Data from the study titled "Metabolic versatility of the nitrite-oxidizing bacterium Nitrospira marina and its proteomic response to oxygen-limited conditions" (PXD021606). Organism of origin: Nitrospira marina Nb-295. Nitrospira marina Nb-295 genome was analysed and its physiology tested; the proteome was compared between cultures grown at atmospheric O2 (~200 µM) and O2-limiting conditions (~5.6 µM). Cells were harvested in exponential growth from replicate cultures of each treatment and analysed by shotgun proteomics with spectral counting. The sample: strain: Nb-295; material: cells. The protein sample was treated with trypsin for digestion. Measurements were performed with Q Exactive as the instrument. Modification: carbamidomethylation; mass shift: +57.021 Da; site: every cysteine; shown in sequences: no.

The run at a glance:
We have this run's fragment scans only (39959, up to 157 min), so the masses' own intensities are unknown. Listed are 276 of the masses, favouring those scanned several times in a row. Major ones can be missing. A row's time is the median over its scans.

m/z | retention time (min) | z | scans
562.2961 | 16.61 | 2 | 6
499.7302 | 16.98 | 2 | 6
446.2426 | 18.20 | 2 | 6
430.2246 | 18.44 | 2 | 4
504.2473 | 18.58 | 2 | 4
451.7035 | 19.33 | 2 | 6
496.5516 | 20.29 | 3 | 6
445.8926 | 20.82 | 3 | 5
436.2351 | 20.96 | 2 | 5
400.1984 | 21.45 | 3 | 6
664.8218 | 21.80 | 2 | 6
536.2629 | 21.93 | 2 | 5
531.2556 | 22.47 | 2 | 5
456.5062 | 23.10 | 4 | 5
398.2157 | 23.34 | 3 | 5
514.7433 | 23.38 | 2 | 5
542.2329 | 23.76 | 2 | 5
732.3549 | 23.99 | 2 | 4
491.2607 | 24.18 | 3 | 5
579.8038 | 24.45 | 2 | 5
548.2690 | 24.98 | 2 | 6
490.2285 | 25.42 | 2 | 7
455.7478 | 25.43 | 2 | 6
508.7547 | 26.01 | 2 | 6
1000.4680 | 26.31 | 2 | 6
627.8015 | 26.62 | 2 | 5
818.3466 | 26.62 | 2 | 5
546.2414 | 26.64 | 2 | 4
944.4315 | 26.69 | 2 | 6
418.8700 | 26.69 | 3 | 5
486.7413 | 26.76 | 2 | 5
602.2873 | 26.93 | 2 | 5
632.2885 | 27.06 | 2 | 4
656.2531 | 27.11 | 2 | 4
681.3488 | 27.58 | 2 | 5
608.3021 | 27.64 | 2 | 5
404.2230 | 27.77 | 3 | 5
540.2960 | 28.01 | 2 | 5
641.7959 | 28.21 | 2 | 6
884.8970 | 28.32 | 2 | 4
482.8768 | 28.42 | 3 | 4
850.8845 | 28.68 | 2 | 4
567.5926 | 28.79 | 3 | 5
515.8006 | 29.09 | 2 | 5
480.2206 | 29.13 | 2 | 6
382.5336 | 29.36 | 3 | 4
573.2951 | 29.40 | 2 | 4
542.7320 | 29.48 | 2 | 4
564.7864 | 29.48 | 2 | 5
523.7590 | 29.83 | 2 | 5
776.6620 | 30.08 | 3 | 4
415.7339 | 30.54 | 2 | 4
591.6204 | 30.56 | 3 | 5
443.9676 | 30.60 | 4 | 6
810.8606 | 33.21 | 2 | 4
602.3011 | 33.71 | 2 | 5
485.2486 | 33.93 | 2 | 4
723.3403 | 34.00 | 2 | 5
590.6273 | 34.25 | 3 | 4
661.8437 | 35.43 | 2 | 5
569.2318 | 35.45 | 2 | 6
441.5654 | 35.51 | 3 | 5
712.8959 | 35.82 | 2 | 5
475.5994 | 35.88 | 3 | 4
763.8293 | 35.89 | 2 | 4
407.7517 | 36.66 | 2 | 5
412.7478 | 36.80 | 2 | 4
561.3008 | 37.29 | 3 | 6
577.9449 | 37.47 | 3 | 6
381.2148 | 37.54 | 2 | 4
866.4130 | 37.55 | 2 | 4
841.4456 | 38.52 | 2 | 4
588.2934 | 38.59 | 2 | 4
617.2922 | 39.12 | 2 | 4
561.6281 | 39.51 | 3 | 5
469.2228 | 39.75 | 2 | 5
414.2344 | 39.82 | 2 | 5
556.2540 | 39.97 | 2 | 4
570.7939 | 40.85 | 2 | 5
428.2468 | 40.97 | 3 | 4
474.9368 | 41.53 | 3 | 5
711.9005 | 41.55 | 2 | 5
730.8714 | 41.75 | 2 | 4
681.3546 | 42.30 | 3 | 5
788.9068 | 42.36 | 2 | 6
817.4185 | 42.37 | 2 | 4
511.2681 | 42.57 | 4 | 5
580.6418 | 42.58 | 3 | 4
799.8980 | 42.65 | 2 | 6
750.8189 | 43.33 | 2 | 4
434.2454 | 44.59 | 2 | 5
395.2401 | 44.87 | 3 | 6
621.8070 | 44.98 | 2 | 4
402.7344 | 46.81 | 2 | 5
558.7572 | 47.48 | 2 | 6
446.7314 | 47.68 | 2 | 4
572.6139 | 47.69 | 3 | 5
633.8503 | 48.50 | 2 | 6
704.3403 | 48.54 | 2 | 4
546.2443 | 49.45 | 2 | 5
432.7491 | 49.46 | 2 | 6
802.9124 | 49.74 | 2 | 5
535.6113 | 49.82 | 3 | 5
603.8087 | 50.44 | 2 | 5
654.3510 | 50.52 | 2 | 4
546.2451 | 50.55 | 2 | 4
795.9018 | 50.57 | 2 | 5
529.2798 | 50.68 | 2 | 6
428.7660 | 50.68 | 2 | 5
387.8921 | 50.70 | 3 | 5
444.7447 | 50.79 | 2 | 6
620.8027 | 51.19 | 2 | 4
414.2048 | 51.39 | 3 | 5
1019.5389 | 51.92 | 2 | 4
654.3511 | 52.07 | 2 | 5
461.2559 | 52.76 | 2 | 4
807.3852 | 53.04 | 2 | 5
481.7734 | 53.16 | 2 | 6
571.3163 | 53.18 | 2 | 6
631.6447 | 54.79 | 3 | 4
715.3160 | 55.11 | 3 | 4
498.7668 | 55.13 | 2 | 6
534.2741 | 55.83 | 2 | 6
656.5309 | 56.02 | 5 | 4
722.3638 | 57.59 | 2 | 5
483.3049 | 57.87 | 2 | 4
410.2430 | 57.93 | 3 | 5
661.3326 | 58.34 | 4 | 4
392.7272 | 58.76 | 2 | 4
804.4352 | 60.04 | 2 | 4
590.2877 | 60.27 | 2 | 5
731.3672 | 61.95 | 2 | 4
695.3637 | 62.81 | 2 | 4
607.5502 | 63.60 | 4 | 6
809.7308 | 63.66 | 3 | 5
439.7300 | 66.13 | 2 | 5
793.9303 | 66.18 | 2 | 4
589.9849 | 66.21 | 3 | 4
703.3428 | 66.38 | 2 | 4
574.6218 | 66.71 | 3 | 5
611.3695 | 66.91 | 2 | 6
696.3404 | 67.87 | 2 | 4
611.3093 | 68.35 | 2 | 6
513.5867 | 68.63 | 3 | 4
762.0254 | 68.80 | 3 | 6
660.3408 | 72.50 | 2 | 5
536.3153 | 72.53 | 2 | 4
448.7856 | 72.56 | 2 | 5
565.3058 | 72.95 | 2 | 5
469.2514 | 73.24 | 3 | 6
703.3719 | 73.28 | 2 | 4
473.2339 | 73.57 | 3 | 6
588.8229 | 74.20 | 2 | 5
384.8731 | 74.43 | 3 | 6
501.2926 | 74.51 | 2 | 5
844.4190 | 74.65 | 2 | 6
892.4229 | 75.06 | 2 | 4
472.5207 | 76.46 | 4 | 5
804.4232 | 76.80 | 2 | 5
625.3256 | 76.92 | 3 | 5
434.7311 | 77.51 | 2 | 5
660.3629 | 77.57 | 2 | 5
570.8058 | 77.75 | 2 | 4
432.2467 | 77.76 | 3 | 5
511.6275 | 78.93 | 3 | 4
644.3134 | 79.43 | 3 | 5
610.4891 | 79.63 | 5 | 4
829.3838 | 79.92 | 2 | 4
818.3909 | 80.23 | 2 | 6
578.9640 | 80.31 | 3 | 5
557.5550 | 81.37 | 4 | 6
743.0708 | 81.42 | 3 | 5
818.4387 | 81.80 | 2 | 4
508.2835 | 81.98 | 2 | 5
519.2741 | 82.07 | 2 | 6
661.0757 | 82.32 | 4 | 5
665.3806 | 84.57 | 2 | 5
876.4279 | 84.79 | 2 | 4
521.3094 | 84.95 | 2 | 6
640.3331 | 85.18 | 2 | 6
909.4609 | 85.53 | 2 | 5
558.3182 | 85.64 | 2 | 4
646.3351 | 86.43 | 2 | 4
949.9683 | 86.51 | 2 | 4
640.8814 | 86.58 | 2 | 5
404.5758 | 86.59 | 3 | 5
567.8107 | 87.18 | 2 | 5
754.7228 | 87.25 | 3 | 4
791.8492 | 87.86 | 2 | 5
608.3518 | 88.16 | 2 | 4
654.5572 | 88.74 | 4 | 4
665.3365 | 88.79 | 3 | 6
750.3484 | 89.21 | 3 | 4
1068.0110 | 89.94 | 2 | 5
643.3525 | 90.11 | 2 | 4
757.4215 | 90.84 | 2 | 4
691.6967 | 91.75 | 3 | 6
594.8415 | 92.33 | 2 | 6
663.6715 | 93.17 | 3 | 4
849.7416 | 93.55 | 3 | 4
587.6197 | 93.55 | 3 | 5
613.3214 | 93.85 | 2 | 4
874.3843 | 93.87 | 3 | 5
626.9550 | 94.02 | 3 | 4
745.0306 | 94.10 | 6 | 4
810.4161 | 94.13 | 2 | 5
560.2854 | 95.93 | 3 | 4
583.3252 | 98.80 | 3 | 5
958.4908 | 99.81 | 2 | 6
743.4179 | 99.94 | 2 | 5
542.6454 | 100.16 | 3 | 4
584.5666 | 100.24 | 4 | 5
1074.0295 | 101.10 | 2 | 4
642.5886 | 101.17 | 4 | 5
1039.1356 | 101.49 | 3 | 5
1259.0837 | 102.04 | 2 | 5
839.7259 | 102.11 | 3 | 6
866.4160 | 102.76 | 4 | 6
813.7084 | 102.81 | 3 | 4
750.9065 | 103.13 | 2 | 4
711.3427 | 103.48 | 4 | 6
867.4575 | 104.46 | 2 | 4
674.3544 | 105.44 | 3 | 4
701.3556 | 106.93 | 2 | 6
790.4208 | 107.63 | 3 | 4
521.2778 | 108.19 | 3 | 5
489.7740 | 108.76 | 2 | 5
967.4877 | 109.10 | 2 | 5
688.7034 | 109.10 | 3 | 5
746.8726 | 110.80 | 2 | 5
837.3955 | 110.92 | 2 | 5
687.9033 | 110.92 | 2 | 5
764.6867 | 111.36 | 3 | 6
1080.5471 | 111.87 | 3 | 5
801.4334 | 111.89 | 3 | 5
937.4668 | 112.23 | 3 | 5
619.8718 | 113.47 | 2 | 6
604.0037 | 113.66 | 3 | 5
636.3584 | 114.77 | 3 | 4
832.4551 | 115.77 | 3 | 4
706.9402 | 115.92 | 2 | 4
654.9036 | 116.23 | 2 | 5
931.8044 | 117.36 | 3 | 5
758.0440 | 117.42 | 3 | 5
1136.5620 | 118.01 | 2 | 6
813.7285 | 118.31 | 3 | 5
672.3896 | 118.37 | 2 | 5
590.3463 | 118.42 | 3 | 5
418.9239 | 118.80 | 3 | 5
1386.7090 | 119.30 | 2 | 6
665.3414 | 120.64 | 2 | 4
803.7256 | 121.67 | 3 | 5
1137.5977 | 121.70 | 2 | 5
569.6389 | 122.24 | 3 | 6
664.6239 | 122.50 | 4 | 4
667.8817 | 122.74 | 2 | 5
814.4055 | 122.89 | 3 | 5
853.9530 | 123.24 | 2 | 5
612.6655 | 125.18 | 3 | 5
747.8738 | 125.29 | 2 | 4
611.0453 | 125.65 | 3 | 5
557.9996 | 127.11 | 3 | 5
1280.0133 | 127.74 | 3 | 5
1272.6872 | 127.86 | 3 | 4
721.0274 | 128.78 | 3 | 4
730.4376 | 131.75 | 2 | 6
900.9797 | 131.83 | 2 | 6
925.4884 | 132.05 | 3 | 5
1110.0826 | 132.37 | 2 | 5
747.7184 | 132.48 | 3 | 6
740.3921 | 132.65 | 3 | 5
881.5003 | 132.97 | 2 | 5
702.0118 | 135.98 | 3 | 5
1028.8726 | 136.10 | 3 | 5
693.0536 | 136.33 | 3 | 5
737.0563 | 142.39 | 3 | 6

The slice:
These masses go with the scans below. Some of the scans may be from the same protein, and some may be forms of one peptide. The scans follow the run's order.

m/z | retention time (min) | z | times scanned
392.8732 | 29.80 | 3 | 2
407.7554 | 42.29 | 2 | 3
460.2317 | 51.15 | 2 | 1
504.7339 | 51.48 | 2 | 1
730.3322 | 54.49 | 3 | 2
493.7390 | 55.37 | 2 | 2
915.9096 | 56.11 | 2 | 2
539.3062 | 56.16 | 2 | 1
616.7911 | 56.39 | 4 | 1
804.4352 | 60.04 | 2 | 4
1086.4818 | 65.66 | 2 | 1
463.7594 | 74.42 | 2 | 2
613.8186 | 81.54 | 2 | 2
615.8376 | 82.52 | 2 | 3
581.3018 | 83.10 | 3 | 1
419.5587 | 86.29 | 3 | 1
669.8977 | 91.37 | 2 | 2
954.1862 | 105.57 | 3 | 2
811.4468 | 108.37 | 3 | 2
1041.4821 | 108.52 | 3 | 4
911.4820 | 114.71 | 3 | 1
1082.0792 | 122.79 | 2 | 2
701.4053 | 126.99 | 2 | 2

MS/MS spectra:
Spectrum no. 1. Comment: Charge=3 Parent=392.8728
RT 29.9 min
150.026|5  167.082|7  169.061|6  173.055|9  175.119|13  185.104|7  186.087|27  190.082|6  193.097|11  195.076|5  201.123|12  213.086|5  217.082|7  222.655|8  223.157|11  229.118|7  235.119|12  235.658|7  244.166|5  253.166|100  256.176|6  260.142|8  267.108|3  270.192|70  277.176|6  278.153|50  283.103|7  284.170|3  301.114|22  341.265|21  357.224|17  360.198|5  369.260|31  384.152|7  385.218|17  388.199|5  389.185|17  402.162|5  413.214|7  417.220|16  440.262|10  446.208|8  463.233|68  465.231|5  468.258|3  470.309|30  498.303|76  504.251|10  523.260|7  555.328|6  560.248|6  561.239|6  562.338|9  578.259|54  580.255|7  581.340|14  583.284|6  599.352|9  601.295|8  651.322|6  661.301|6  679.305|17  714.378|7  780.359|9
Peaks accounted for:
278.153: y2 +MK
463.233: y4 +GQ
578.259: y5 +D
679.305: y6 +T
270.192: b2 +IR
369.260: b3 +V
498.303: b4 +E
599.352: b5 +T
714.378: b6 +D
260.142: y2-H2O
388.199: y3-H2O
389.185: y3-NH3
446.208: y4-NH3
560.248: y5-H2O
661.301: y6-H2O
523.260: y9-H2O^2
253.166: b2-NH3
581.340: b5-H2O
341.265: a3
470.309: a4
173.055: internal DG
186.087: internal GQ
201.123: internal VE-CO
217.082: internal TD
229.118: internal VE
256.176: internal RV
301.114: internal DGQ
385.218: internal RVE
402.162: internal TDGQ
Possible identities:
1) IRVETDGQMK	very high
Source protein: Glutamate synthase subunit GltB (gltB, A0ABM8RF61, Nitrospira defluvii)

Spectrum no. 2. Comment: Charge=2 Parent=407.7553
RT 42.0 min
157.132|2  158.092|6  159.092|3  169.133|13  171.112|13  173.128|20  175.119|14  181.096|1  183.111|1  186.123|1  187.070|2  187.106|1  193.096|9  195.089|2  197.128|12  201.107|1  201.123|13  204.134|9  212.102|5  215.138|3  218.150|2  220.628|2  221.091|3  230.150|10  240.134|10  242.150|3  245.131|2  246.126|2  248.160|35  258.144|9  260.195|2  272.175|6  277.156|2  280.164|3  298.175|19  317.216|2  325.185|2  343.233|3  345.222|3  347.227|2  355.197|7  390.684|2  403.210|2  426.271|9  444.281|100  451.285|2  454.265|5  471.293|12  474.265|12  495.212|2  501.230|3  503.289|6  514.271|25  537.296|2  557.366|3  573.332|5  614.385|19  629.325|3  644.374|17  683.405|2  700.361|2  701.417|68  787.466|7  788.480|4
Peaks accounted for:
248.160: y2 +TK
347.227: y3 +V
444.281: y4 +P
557.366: y5 +I
614.385: y6 +G
701.417: y7 +S
201.123: b2 +IS
258.144: b3 +G
426.271: y4-H2O
683.405: y7-H2O
183.111: b2-H2O
240.134: b3-H2O
173.128: a2
230.150: a3
169.133: internal PV-CO
171.112: internal GI
197.128: internal PV
280.164: internal PVT-H2O
298.175: internal PVT
355.197: internal SGIP
Possible identities:
1) ISGIPVTK	very high
Source protein: Inosine-5'-monophosphate dehydrogenase (guaB, A0A0K2G9X3, Nitrospira moscoviensis)

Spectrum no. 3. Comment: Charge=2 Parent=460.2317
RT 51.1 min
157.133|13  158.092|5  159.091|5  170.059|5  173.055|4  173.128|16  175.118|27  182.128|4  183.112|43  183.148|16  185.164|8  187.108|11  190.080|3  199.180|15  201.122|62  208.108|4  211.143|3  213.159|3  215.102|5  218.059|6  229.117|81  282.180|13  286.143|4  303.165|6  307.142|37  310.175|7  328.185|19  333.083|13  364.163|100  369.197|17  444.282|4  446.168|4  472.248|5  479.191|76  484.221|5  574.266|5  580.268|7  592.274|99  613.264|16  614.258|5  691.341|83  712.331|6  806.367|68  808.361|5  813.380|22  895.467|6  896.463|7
Peaks accounted for:
307.142: y2 +CK
364.163: y3 +G
479.191: y4 +D
592.274: y5 +L
691.341: y6 +V
806.367: y7 +D
229.117: b2 +LD
328.185: b3 +V
574.266: y5-H2O
310.175: b3-H2O
201.122: a2
173.055: internal DG
185.164: internal VL-CO
187.108: internal DV-CO
213.159: internal VL
215.102: internal DV
218.059: internal GC
333.083: internal DGC
446.168: internal LDGC
Possible identities:
1) LDVLDGCK	very high
Source protein: Adenylosuccinate synthetase (purA, A0ABM8RHR3, Nitrospira defluvii)

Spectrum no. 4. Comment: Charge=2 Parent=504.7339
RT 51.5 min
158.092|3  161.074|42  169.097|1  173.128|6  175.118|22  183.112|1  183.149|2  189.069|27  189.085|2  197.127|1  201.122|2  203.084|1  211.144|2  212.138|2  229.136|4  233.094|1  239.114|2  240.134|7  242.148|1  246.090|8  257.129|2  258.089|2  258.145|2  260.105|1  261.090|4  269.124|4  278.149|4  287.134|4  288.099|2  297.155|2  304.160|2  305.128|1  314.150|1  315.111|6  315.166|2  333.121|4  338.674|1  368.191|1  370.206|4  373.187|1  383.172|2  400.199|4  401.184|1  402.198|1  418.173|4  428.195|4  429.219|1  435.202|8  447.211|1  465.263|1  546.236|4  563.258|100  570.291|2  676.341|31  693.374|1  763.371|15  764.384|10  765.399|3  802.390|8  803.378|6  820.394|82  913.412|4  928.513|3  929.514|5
Peaks accounted for:
175.118: y1 +R
304.160: y2 +E
435.202: y3 +M
563.258: y5 +GA
676.341: y6 +I
338.674: y6^2
763.371: y7 +S
820.394: y8 +G
189.069: b2 +GM
246.090: b3 +G
333.121: b4 +S
158.092: y1-NH3
287.134: y2-NH3
418.173: y3-NH3
546.236: y5-NH3
373.187: y7-H2O^2
802.390: y8-H2O
315.111: b4-H2O
428.195: b5-H2O
161.074: a2
305.128: a4
173.128: internal SI-CO
183.112: internal SI-H2O
201.122: internal SI
203.084: internal AM
233.094: internal ME-CO
240.134: internal GSI-H2O
242.148: internal IGA
258.145: internal GSI
260.105: internal GAM
261.090: internal ME
315.166: internal GSIG
Possible identities:
1) GMGSIGAMER	very high
Source protein: Inosine-5'-monophosphate dehydrogenase (guaB, A0A0K2G9X3, Nitrospira moscoviensis)

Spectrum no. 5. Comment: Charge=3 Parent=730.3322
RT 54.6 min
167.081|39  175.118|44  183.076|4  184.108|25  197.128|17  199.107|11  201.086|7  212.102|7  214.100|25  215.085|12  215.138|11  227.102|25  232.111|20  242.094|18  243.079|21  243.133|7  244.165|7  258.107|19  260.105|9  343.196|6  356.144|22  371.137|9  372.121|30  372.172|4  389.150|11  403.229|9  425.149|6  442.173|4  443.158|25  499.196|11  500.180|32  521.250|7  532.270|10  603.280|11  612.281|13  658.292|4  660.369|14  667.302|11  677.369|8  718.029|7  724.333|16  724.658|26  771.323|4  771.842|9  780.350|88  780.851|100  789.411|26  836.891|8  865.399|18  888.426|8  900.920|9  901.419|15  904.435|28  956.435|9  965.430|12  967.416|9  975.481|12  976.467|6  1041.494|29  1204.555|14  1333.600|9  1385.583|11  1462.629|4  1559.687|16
Peaks accounted for:
175.118: y1 +R
403.229: y3 +LD
532.270: y4 +E
660.369: y5 +K
789.411: y6 +E
904.435: y7 +D
1041.494: y8 +H
521.250: y8^2
1204.555: y9 +Y
1333.600: y10 +E
667.302: y10^2
1462.629: y11 +E
1559.687: y12 +P
780.350: y12^2
836.891: y13^2 +L
865.399: y14^2 +G
900.920: y15^2 +A
260.105: b2 +QM
389.150: b3 +E
658.292: y10-H2O^2
771.842: y12-NH3^2
956.435: y16-H2O^2
242.094: b2-H2O
243.079: b2-NH3
371.137: b3-H2O
372.121: b3-NH3
442.173: b4-H2O
443.158: b4-NH3
499.196: b5-H2O
500.180: b5-NH3
612.281: b6-H2O
967.416: b9-H2O
232.111: a2
724.333: precursor-H2O^3
724.658: precursor-NH3^3
183.076: internal EA-H2O
199.107: internal PE-CO
201.086: internal EA
215.138: internal EL-CO
227.102: internal PE
243.133: internal EL
258.107: internal EAG
356.144: internal PEE
780.851: y12^2 M+1
901.419: y15^2 M+1
Possible identities:
1) QMEAGLPEEYHDEKELDR	very high
Source protein: Putative Universal stress protein UspA (Modular protein) (NIDE0562, D8PAS7, Nitrospira defluvii)

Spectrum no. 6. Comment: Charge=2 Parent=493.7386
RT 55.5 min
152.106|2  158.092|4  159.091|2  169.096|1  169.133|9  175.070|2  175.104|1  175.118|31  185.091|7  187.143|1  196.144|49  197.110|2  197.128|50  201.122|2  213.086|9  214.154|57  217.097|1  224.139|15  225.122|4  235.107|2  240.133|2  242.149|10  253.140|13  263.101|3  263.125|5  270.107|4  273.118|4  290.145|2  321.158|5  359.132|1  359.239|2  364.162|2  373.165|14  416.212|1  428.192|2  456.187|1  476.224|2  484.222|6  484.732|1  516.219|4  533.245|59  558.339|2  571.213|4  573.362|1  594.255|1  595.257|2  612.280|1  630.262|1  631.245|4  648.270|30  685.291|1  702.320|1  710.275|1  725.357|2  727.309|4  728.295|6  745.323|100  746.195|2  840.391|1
Peaks accounted for:
175.118: y1 +R
290.145: y2 +D
476.224: y3 +W
533.245: y4 +G
648.270: y5 +D
745.323: y6 +P
373.165: y6^2
242.149: b2 +QL
158.092: y1-NH3
273.118: y2-NH3
516.219: y4-NH3
630.262: y5-H2O
631.245: y5-NH3
727.309: y6-H2O
728.295: y6-NH3
364.162: y6-H2O^2
840.391: y7-H2O
224.139: b2-H2O
225.122: b2-NH3
214.154: a2
484.732: precursor-H2O^2
185.091: internal PD-CO
213.086: internal PD
270.107: internal PDG
359.132: internal DGW
456.187: internal PDGW
571.213: internal PDGWD
159.091: Imm-W
Possible identities:
1) QLPDGWDR	very high
Source protein: Transketolase (tkt, A0ABN7MG16, Nitrospira defluvii)

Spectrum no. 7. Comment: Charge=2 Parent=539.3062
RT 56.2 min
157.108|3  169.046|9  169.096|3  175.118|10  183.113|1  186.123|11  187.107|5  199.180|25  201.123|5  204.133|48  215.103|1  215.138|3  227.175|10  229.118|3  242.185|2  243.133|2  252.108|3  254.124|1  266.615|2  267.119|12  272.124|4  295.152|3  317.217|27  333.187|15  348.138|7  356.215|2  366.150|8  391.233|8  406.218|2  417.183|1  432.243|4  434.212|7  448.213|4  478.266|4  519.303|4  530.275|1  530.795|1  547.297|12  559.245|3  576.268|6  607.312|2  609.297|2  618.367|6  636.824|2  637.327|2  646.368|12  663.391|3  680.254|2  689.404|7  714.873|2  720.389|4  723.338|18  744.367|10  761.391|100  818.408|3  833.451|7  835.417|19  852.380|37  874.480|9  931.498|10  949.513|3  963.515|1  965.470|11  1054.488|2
Peaks accounted for:
204.133: y2 +GK
317.217: y3 +L
432.243: y4 +D
434.212: b3 +RNY
547.297: b4 +L
646.368: b5 +V
761.391: b6 +D
874.480: b7 +L
931.498: b8 +G
186.123: y2-H2O
187.107: y2-NH3
254.124: b2-NH3
417.183: b3-NH3
530.275: b4-NH3
744.367: b6-NH3
406.218: a3
519.303: a4
618.367: a5
530.795: precursor-NH3^2
201.123: internal DL-CO
215.103: internal VD
229.118: internal DL
Possible identities:
1) RNYLVDLGK	very high
Source protein: Transcription termination/antitermination protein NusA (nusA, A0A0K2GIS2, Nitrospira moscoviensis)

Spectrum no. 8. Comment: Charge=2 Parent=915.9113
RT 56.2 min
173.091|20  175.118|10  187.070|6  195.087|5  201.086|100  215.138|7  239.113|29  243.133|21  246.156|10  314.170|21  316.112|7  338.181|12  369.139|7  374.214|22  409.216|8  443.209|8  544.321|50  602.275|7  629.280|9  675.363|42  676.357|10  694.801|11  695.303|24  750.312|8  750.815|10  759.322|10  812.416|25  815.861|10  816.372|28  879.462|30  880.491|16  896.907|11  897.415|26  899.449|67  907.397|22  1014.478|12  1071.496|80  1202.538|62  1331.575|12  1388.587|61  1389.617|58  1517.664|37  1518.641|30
Peaks accounted for:
175.118: y1 +R
246.156: y2 +A
374.214: y3 +Q
544.321: y5 +GL
675.363: y6 +M
812.416: y7 +H
899.449: y8 +S
1014.478: y9 +D
1071.496: y10 +G
1202.538: y11 +M
1331.575: y12 +E
1388.587: y13 +G
694.801: y13^2
1517.664: y14 +E
759.322: y14^2
815.861: y15^2 +I
201.086: b2 +AE
314.170: b3 +I
443.209: b4 +E
629.280: b6 +GE
750.312: y14-H2O^2
750.815: y14-NH3^2
173.091: a2
907.397: precursor-NH3^2
187.070: internal EG
215.138: internal EI-CO
243.133: internal EI
316.112: internal EGE
Possible identities:
1) AEIEGEMGDSHMGLQAR	very high
Source protein: Protein RecA (recA, D8PDX9, Nitrospira defluvii)

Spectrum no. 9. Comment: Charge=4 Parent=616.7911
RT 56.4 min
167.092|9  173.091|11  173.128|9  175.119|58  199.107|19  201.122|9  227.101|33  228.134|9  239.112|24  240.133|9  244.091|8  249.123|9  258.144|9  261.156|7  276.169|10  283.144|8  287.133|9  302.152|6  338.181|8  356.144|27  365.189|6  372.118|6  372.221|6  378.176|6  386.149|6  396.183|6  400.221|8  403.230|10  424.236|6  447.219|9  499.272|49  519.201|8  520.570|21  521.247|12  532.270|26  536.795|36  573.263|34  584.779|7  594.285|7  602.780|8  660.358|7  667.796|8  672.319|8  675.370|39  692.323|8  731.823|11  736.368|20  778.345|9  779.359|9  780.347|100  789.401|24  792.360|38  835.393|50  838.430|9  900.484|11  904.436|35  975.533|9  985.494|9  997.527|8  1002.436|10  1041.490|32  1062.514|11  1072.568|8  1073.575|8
Relative to scan 5, the neutral mass is about 275.16 Da heavier. The peaks in common include scan 5's y3, y4, y5, y6, y7, y8, y8^2 and y12^2.
Peaks accounted for:
175.119: y1 +R
403.230: y3 +LD
532.270: y4 +E
660.358: y5 +K
789.401: y6 +E
904.436: y7 +D
302.152: y7^3
1041.490: y8 +H
521.247: y8^2
602.780: y9^2 +Y
731.823: y11^2 +EE
780.347: y12^2 +P
520.570: y12^3
276.169: b2 +FK
792.360: b7
985.494: b9-NH3
356.144: internal PEE
Possible identities:
1) FKQMEAGLPEEYHDEKELDR	very high
Source protein: Putative Universal stress protein UspA (Modular protein) (NIDE0562, D8PAS7, Nitrospira defluvii)

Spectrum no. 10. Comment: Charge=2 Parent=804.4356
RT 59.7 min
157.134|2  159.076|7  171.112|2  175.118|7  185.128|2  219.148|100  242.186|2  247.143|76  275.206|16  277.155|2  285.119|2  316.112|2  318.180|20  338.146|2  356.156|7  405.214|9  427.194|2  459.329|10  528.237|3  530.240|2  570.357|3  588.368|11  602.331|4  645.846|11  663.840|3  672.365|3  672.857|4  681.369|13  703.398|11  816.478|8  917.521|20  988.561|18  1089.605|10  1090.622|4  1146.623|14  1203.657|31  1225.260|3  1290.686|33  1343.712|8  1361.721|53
Peaks accounted for: nothing assigned
Possible identities: not identified

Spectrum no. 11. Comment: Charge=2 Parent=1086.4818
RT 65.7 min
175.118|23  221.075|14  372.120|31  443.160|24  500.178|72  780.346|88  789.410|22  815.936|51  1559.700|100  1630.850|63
Relative to scan 5, the neutral mass is about 17.03 Da lighter. The peaks in common include that scan's y1, y6, y12 and y12^2. Shifted by that mass: that scan's b3 to 372.120.
Peaks accounted for:
175.118: y1 +R
789.410: y6
1559.700: y12
780.346: y12^2
372.120: b3 +(-17.03)-QME
443.160: b4 +A
500.178: b5 +G
Possible identities:
1) (-17.03)-QMEAGLPEEYHDEKELDR	high
Source protein: Putative Universal stress protein UspA (Modular protein) (NIDE0562, D8PAS7, Nitrospira defluvii)

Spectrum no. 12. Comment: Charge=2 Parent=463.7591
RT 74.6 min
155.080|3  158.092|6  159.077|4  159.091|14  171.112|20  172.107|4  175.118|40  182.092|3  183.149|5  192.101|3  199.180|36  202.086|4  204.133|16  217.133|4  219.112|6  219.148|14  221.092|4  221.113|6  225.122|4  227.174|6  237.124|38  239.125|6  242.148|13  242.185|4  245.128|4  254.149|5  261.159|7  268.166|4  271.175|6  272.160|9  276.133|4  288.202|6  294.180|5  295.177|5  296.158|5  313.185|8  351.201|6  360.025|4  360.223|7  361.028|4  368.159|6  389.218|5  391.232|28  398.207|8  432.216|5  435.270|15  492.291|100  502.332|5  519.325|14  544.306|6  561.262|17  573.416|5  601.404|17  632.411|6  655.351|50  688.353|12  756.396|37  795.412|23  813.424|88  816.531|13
Peaks accounted for:
175.118: y1 +R
288.202: y2 +L
435.270: y3 +F
492.291: y4 +G
655.351: y5 +Y
756.396: y6 +T
813.424: y7 +G
171.112: b2 +LG
272.160: b3 +T
158.092: y1-NH3
271.175: y2-NH3
795.412: y7-H2O
398.207: y7-H2O^2
254.149: b3-H2O
159.077: internal GT
221.092: internal YG
261.159: internal FL
368.159: internal YGF
Possible identities:
1) LGTYGFLR	very high
Source protein: Proton_antipo_M domain-containing protein (NSPZN2_11091, A0ABM8QPI0, Nitrospira defluvii)

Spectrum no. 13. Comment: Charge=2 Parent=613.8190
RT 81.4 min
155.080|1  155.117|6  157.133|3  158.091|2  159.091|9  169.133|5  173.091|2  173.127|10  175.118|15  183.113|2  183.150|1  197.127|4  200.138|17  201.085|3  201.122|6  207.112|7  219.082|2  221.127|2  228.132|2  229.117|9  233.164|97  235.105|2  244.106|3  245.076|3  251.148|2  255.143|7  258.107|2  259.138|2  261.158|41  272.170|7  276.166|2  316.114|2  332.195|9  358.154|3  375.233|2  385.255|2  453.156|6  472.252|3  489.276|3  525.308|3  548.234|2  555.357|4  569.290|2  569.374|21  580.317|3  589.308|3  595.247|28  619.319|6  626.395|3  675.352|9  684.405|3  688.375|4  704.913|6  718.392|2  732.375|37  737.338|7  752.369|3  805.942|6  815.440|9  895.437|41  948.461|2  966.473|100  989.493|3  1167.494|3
Peaks accounted for:
175.118: y1 +R
276.166: y2 +T
375.233: y3 +V
489.276: y4 +N
675.352: y5 +W
732.375: y6 +G
895.437: y7 +Y
966.473: y8 +A
261.158: b2 +FI
332.195: b3 +A
158.091: y1-NH3
259.138: y2-NH3
472.252: y4-NH3
948.461: y8-H2O
233.164: a2
173.127: internal VT-CO
183.113: internal VT-H2O
201.122: internal VT
207.112: internal AY-CO
235.105: internal AY
244.106: internal GW
159.091: Imm-W
Possible identities:
1) FIAYGWNVTR	very high
Source protein: Transketolase (tkt, A0ABN7MG16, Nitrospira defluvii)

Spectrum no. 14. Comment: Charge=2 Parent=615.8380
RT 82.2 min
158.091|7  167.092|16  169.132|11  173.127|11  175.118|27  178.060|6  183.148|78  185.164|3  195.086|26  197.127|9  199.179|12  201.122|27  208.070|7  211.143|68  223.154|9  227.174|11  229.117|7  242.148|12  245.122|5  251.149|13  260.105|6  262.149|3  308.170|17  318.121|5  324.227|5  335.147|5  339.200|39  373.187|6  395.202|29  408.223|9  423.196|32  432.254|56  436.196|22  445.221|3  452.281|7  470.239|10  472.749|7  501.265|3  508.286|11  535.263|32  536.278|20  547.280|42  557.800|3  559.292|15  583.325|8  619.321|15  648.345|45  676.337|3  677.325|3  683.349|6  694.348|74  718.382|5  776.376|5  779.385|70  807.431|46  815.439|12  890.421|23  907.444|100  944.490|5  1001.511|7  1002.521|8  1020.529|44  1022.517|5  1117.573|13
Peaks accounted for:
175.118: y1 +R
335.147: y2 +C
436.196: y3 +T
535.263: y4 +V
648.345: y5 +I
779.385: y6 +M
907.444: y7 +Q
1020.529: y8 +I
1117.573: y9 +P
559.292: y9^2
211.143: b2 +LP
324.227: b3 +I
452.281: b4 +Q
583.325: b5 +M
158.091: y1-NH3
318.121: y2-NH3
890.421: y7-NH3
445.221: y7-H2O^2
1002.521: y8-H2O
183.148: a2
173.127: internal VT-CO
201.122: internal VT
242.148: internal IQ
260.105: internal QM
339.200: internal PIQ
373.187: internal IQM
470.239: internal PIQM
Possible identities:
1) LPIQMIVTCR	very high
Source protein: Pyruvate:ferredoxin oxidoreductase, alpha subunit (NSPZN2_10338, A0ABM8QEV7, Nitrospira defluvii)

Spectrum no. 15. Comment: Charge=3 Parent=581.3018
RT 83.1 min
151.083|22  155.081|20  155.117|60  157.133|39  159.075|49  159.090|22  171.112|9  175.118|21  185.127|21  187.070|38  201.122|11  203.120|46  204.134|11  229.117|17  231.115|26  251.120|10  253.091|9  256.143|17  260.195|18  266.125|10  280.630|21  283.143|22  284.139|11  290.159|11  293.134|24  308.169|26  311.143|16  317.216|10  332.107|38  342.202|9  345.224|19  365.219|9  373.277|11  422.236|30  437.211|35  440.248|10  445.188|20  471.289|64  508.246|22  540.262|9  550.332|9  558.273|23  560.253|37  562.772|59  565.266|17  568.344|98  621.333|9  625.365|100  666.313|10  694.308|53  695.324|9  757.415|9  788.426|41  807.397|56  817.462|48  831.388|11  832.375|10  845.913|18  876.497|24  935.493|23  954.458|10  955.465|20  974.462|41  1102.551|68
Peaks accounted for:
204.134: y2 +GK
317.216: y3 +L
471.289: y5 +PG
568.344: y6 +P
625.365: y7 +G
788.426: y8 +Y
935.493: y9 +F
187.070: b2 +GE
694.308: b7
807.397: b8 +I
954.458: b9 +F
159.075: a2
666.313: a7
365.219: internal PPGL
422.236: internal PPGLG
437.211: internal ALDH
Possible identities:
1) GEALDHAIFYGPPGLGK	very high
Source protein: a variant or close relative of Holliday junction branch migration complex subunit RuvB (ruvB, A0A0K2G7E4, Nitrospira moscoviensis)

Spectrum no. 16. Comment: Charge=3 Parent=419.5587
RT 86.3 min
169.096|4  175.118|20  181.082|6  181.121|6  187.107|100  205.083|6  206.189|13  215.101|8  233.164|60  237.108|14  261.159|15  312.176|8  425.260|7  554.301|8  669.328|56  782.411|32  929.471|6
Peaks accounted for:
175.118: y1 +R
312.176: y2 +H
425.260: y3 +I
554.301: y4 +E
669.328: y5 +D
782.411: y6 +I
929.471: y7 +F
215.101: b2 +DV
187.107: a2
233.164: internal LF-CO
261.159: internal LF
Possible identities:
1) DVLFIDEIHR	very high
Source protein: Holliday junction branch migration complex subunit RuvB (ruvB, A0A0K2G7E4, Nitrospira moscoviensis)

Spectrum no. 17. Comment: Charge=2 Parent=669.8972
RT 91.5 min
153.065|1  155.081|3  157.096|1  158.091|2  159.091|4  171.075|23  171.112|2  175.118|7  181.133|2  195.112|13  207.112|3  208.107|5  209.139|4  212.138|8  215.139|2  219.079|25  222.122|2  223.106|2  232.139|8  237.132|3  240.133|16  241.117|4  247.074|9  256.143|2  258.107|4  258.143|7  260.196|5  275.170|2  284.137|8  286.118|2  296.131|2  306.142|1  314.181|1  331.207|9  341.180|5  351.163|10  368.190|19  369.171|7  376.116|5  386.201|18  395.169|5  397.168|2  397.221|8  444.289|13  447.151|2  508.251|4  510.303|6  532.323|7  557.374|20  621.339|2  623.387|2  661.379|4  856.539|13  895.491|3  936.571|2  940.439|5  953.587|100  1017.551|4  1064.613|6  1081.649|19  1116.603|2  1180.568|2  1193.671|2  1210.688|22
Peaks accounted for: nothing assigned
Possible identities: no reliable match

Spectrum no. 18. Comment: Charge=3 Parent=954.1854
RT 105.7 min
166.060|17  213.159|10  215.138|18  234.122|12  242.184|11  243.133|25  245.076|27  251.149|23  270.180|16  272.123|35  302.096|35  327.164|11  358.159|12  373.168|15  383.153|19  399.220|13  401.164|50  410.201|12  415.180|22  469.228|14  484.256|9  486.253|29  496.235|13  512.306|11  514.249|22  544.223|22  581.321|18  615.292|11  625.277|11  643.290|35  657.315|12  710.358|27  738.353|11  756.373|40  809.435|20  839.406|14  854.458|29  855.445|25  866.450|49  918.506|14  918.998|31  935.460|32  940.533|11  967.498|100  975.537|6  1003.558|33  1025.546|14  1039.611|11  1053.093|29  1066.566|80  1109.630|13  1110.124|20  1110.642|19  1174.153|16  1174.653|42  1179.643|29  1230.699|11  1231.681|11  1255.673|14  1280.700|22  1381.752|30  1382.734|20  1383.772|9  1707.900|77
Peaks accounted for:
581.321: y4
710.358: y5 +E
809.435: y6 +V
866.450: y7 +G
967.498: y8 +T
484.256: y8^2
1066.566: y9 +V
918.506: y16^2
1003.558: y18^2 +GL
1053.093: y19^2 +V
1109.630: y20^2 +I
1174.153: y21^2 +E
1230.699: y22^2 +I
272.123: b3 +VGD
401.164: b4 +E
514.249: b5 +I
643.290: b6 +E
756.373: b7 +I
855.445: b8 +V
1025.546: b10 +GL
383.153: b4-H2O
496.235: b5-H2O
625.277: b6-H2O
738.353: b7-H2O
373.168: a4
486.253: a5
213.159: internal IV
215.138: internal EI-CO
243.133: internal EI
245.076: internal DE
270.180: internal IVG
302.096: internal GDE
327.164: internal PTQ
358.159: internal DEI
399.220: internal EIVG
415.180: internal GDEI
1110.124: y20^2 M+1
1174.653: y21^2 M+1
Possible identities:
1) VGDEIEIVGLRPTQSTVVTGVEMFRK	high
Source protein: Elongation factor Tu (tufB, A0A0K2G9S8, Nitrospira moscoviensis)

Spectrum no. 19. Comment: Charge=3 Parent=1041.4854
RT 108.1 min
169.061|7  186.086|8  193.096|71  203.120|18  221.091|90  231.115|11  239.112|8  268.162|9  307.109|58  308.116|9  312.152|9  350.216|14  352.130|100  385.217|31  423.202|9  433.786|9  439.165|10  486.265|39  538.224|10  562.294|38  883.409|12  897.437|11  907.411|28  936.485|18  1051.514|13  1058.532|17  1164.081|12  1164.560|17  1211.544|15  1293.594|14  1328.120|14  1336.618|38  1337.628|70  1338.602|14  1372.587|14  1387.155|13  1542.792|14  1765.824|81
Peaks accounted for:
385.217: y3 +HTK
486.265: y4 +T
936.485: y8
1051.514: y9 +D
1211.544: y10 +C
1765.824: y15
883.409: y15^2
1336.618: y23^2
221.091: b2 +GY
352.130: b3 +M
538.224: b5 +VS
1328.120: y23-NH3^2
193.096: a2
203.120: internal MV-CO
231.115: internal MV
239.112: internal TH
312.152: internal PDV
350.216: internal VHL
562.294: internal PDVHL
Possible identities:
1) GYMVSEEPDVHLPLALCCDGFFVTHTK	high
Source protein: Pyruvate:ferredoxin oxidoreductase, alpha subunit (NSPZN2_10338, A0ABM8QEV7, Nitrospira defluvii)

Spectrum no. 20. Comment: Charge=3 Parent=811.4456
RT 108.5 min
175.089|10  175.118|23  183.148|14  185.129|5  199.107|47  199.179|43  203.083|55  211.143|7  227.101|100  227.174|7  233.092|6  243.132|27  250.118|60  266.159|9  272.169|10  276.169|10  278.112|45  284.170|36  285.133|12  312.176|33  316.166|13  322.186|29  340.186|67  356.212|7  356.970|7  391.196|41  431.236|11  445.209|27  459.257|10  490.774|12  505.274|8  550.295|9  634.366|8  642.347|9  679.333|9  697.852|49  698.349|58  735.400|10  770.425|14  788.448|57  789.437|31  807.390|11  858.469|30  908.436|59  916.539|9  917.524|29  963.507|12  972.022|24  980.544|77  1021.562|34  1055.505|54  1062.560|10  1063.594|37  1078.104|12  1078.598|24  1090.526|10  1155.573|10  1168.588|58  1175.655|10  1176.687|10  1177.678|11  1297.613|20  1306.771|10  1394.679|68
Peaks accounted for:
175.118: y1 +R
272.169: y2 +P
642.347: y5 +EQI
770.425: y6 +Q
980.544: y8 +PI
490.774: y8^2
972.022: y17^2
1021.562: y18^2 +V
1078.104: y19^2 +L
278.112: b2 +NY
391.196: b3 +L
1155.573: b10
963.507: y8-NH3
908.436: b8-NH3
250.118: a2
1078.598: y19^2 M+1
Possible identities:
1) NYLVDLGKTEAILPIQEQIPR with a sodium ion in place of a proton (+21.982 Da); the site is not settled	low
Source protein: Transcription termination/antitermination protein NusA (nusA, A0A0K2GIS2, Nitrospira moscoviensis), if the peptide is right

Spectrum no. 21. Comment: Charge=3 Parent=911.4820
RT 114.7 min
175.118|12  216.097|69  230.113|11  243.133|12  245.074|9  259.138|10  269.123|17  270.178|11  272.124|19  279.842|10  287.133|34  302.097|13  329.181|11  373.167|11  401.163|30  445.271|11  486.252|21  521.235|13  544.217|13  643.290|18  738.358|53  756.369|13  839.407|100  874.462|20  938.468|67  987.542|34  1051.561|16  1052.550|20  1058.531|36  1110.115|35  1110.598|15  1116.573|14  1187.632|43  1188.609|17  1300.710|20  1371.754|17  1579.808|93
Against scan 18, the neutral mass is about 128.11 Da lighter. Recurring here: that scan's b3, b4, b6 and b7. Moved by the same mass, divided by the ion's charge: scan 18's y8 to 839.407 (y7 here), y9 to 938.468 (y8 here), y21^2 to 1110.115 (y20^2 here).
Peaks accounted for:
175.118: y1 +R
738.358: y6
839.407: y7 +T
938.468: y8 +V
1110.115: y20^2
272.124: b3 +VGD
401.163: b4 +E
643.290: b6 +IE
756.369: b7 +I
270.178: internal IVG
302.097: internal GDE
Possible identities:
1) VGDEIEIVGLRPTQSTVVTGVEMFR	high
Source protein: Elongation factor Tu (tufB, A0A0K2G9S8, Nitrospira moscoviensis)

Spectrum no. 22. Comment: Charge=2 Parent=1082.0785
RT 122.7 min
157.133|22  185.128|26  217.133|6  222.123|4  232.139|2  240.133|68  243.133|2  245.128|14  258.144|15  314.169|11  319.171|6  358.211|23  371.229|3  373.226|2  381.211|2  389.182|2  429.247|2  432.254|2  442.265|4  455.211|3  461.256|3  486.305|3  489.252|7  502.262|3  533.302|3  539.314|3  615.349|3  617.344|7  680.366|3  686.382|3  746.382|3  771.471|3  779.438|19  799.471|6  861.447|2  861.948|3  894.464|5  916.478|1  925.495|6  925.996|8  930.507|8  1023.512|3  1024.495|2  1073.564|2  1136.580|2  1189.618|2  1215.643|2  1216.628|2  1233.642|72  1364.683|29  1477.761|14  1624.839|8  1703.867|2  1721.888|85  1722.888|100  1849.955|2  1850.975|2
Peaks accounted for: nothing assigned
Possible identities: none found

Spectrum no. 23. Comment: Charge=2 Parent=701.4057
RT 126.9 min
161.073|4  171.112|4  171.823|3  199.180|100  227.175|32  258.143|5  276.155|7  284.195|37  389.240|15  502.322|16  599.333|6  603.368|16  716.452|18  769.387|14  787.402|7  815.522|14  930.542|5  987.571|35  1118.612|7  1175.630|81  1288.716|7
Peaks accounted for: nothing assigned
Possible identities: unidentified

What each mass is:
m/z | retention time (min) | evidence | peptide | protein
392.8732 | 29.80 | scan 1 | IRVETDGQMK | gltB
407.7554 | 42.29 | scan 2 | ISGIPVTK | guaB
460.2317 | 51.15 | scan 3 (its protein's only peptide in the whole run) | LDVLDGCK | purA (rests on one peptide)
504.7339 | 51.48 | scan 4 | GMGSIGAMER | guaB
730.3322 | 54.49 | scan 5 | QMEAGLPEEYHDEKELDR | Putative Universal stress protein UspA (Modular protein) (D8PAS7)
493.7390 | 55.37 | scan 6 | QLPDGWDR | tkt
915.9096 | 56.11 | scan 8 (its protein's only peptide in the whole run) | AEIEGEMGDSHMGLQAR | recA (rests on one peptide)
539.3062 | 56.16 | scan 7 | RNYLVDLGK | nusA
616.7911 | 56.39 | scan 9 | FKQMEAGLPEEYHDEKELDR | Putative Universal stress protein UspA (Modular protein) (D8PAS7)
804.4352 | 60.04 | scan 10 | unassigned | -
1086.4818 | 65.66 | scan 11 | (-17.03)-QMEAGLPEEYHDEKELDR | Putative Universal stress protein UspA (Modular protein) (D8PAS7)
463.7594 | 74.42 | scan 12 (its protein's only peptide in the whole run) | LGTYGFLR | Proton_antipo_M domain-containing protein (A0ABM8QPI0) (rests on one peptide)
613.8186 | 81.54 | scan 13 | FIAYGWNVTR | tkt
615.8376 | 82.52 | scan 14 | LPIQMIVTCR | Pyruvate:ferredoxin oxidoreductase, alpha subunit (A0ABM8QEV7)
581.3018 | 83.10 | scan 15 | GEALDHAIFYGPPGLGK | a variant or close relative of ruvB
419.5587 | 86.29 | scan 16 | DVLFIDEIHR | ruvB
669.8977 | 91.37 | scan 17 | unassigned | -
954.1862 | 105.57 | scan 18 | VGDEIEIVGLRPTQSTVVTGVEMFRK | tufB
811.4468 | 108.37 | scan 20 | NYLVDLGKTEAILPIQEQIPR + a sodium ion in place of a proton (+21.982 Da) (site open) (only a guess) | nusA, if the peptide is right
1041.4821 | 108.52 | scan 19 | GYMVSEEPDVHLPLALCCDGFFVTHTK | Pyruvate:ferredoxin oxidoreductase, alpha subunit (A0ABM8QEV7)
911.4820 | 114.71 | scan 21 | VGDEIEIVGLRPTQSTVVTGVEMFR | tufB
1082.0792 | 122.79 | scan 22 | unassigned | -
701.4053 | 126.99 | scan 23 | unassigned | -

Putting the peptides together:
- Scans 2 and 4: 2 peptides of Inosine-5'-monophosphate dehydrogenase (guaB, A0A0K2G9X3, Nitrospira moscoviensis). These scans cover residues 119-126 and 386-395 of its 488 residues.
- Scans 5, 9 and 11: 2 peptides of Putative Universal stress protein UspA (Modular protein) (NIDE0562, D8PAS7, Nitrospira defluvii). These scans cover residues 48-67 of its 703 residues.
- Scans 6 and 13: 2 peptides of Transketolase (tkt, A0ABN7MG16, Nitrospira defluvii). These scans cover residues 222-231 and 352-359 of its 694 residues.
- Scans 14 and 19: 2 peptides of Pyruvate:ferredoxin oxidoreductase, alpha subunit (NSPZN2_10338, A0ABM8QEV7, Nitrospira defluvii). These scans cover residues 127-136 and 177-203 of its 403 residues.
- Scans 15 and 16: 2 peptides of Holliday junction branch migration complex subunit RuvB (ruvB, A0A0K2G7E4, Nitrospira moscoviensis) or of its close relatives.
- Scans 18 and 21: 2 peptides of Elongation factor Tu (tufB, A0A0K2G9S8, Nitrospira moscoviensis). These scans cover residues 246-271 of its 401 residues.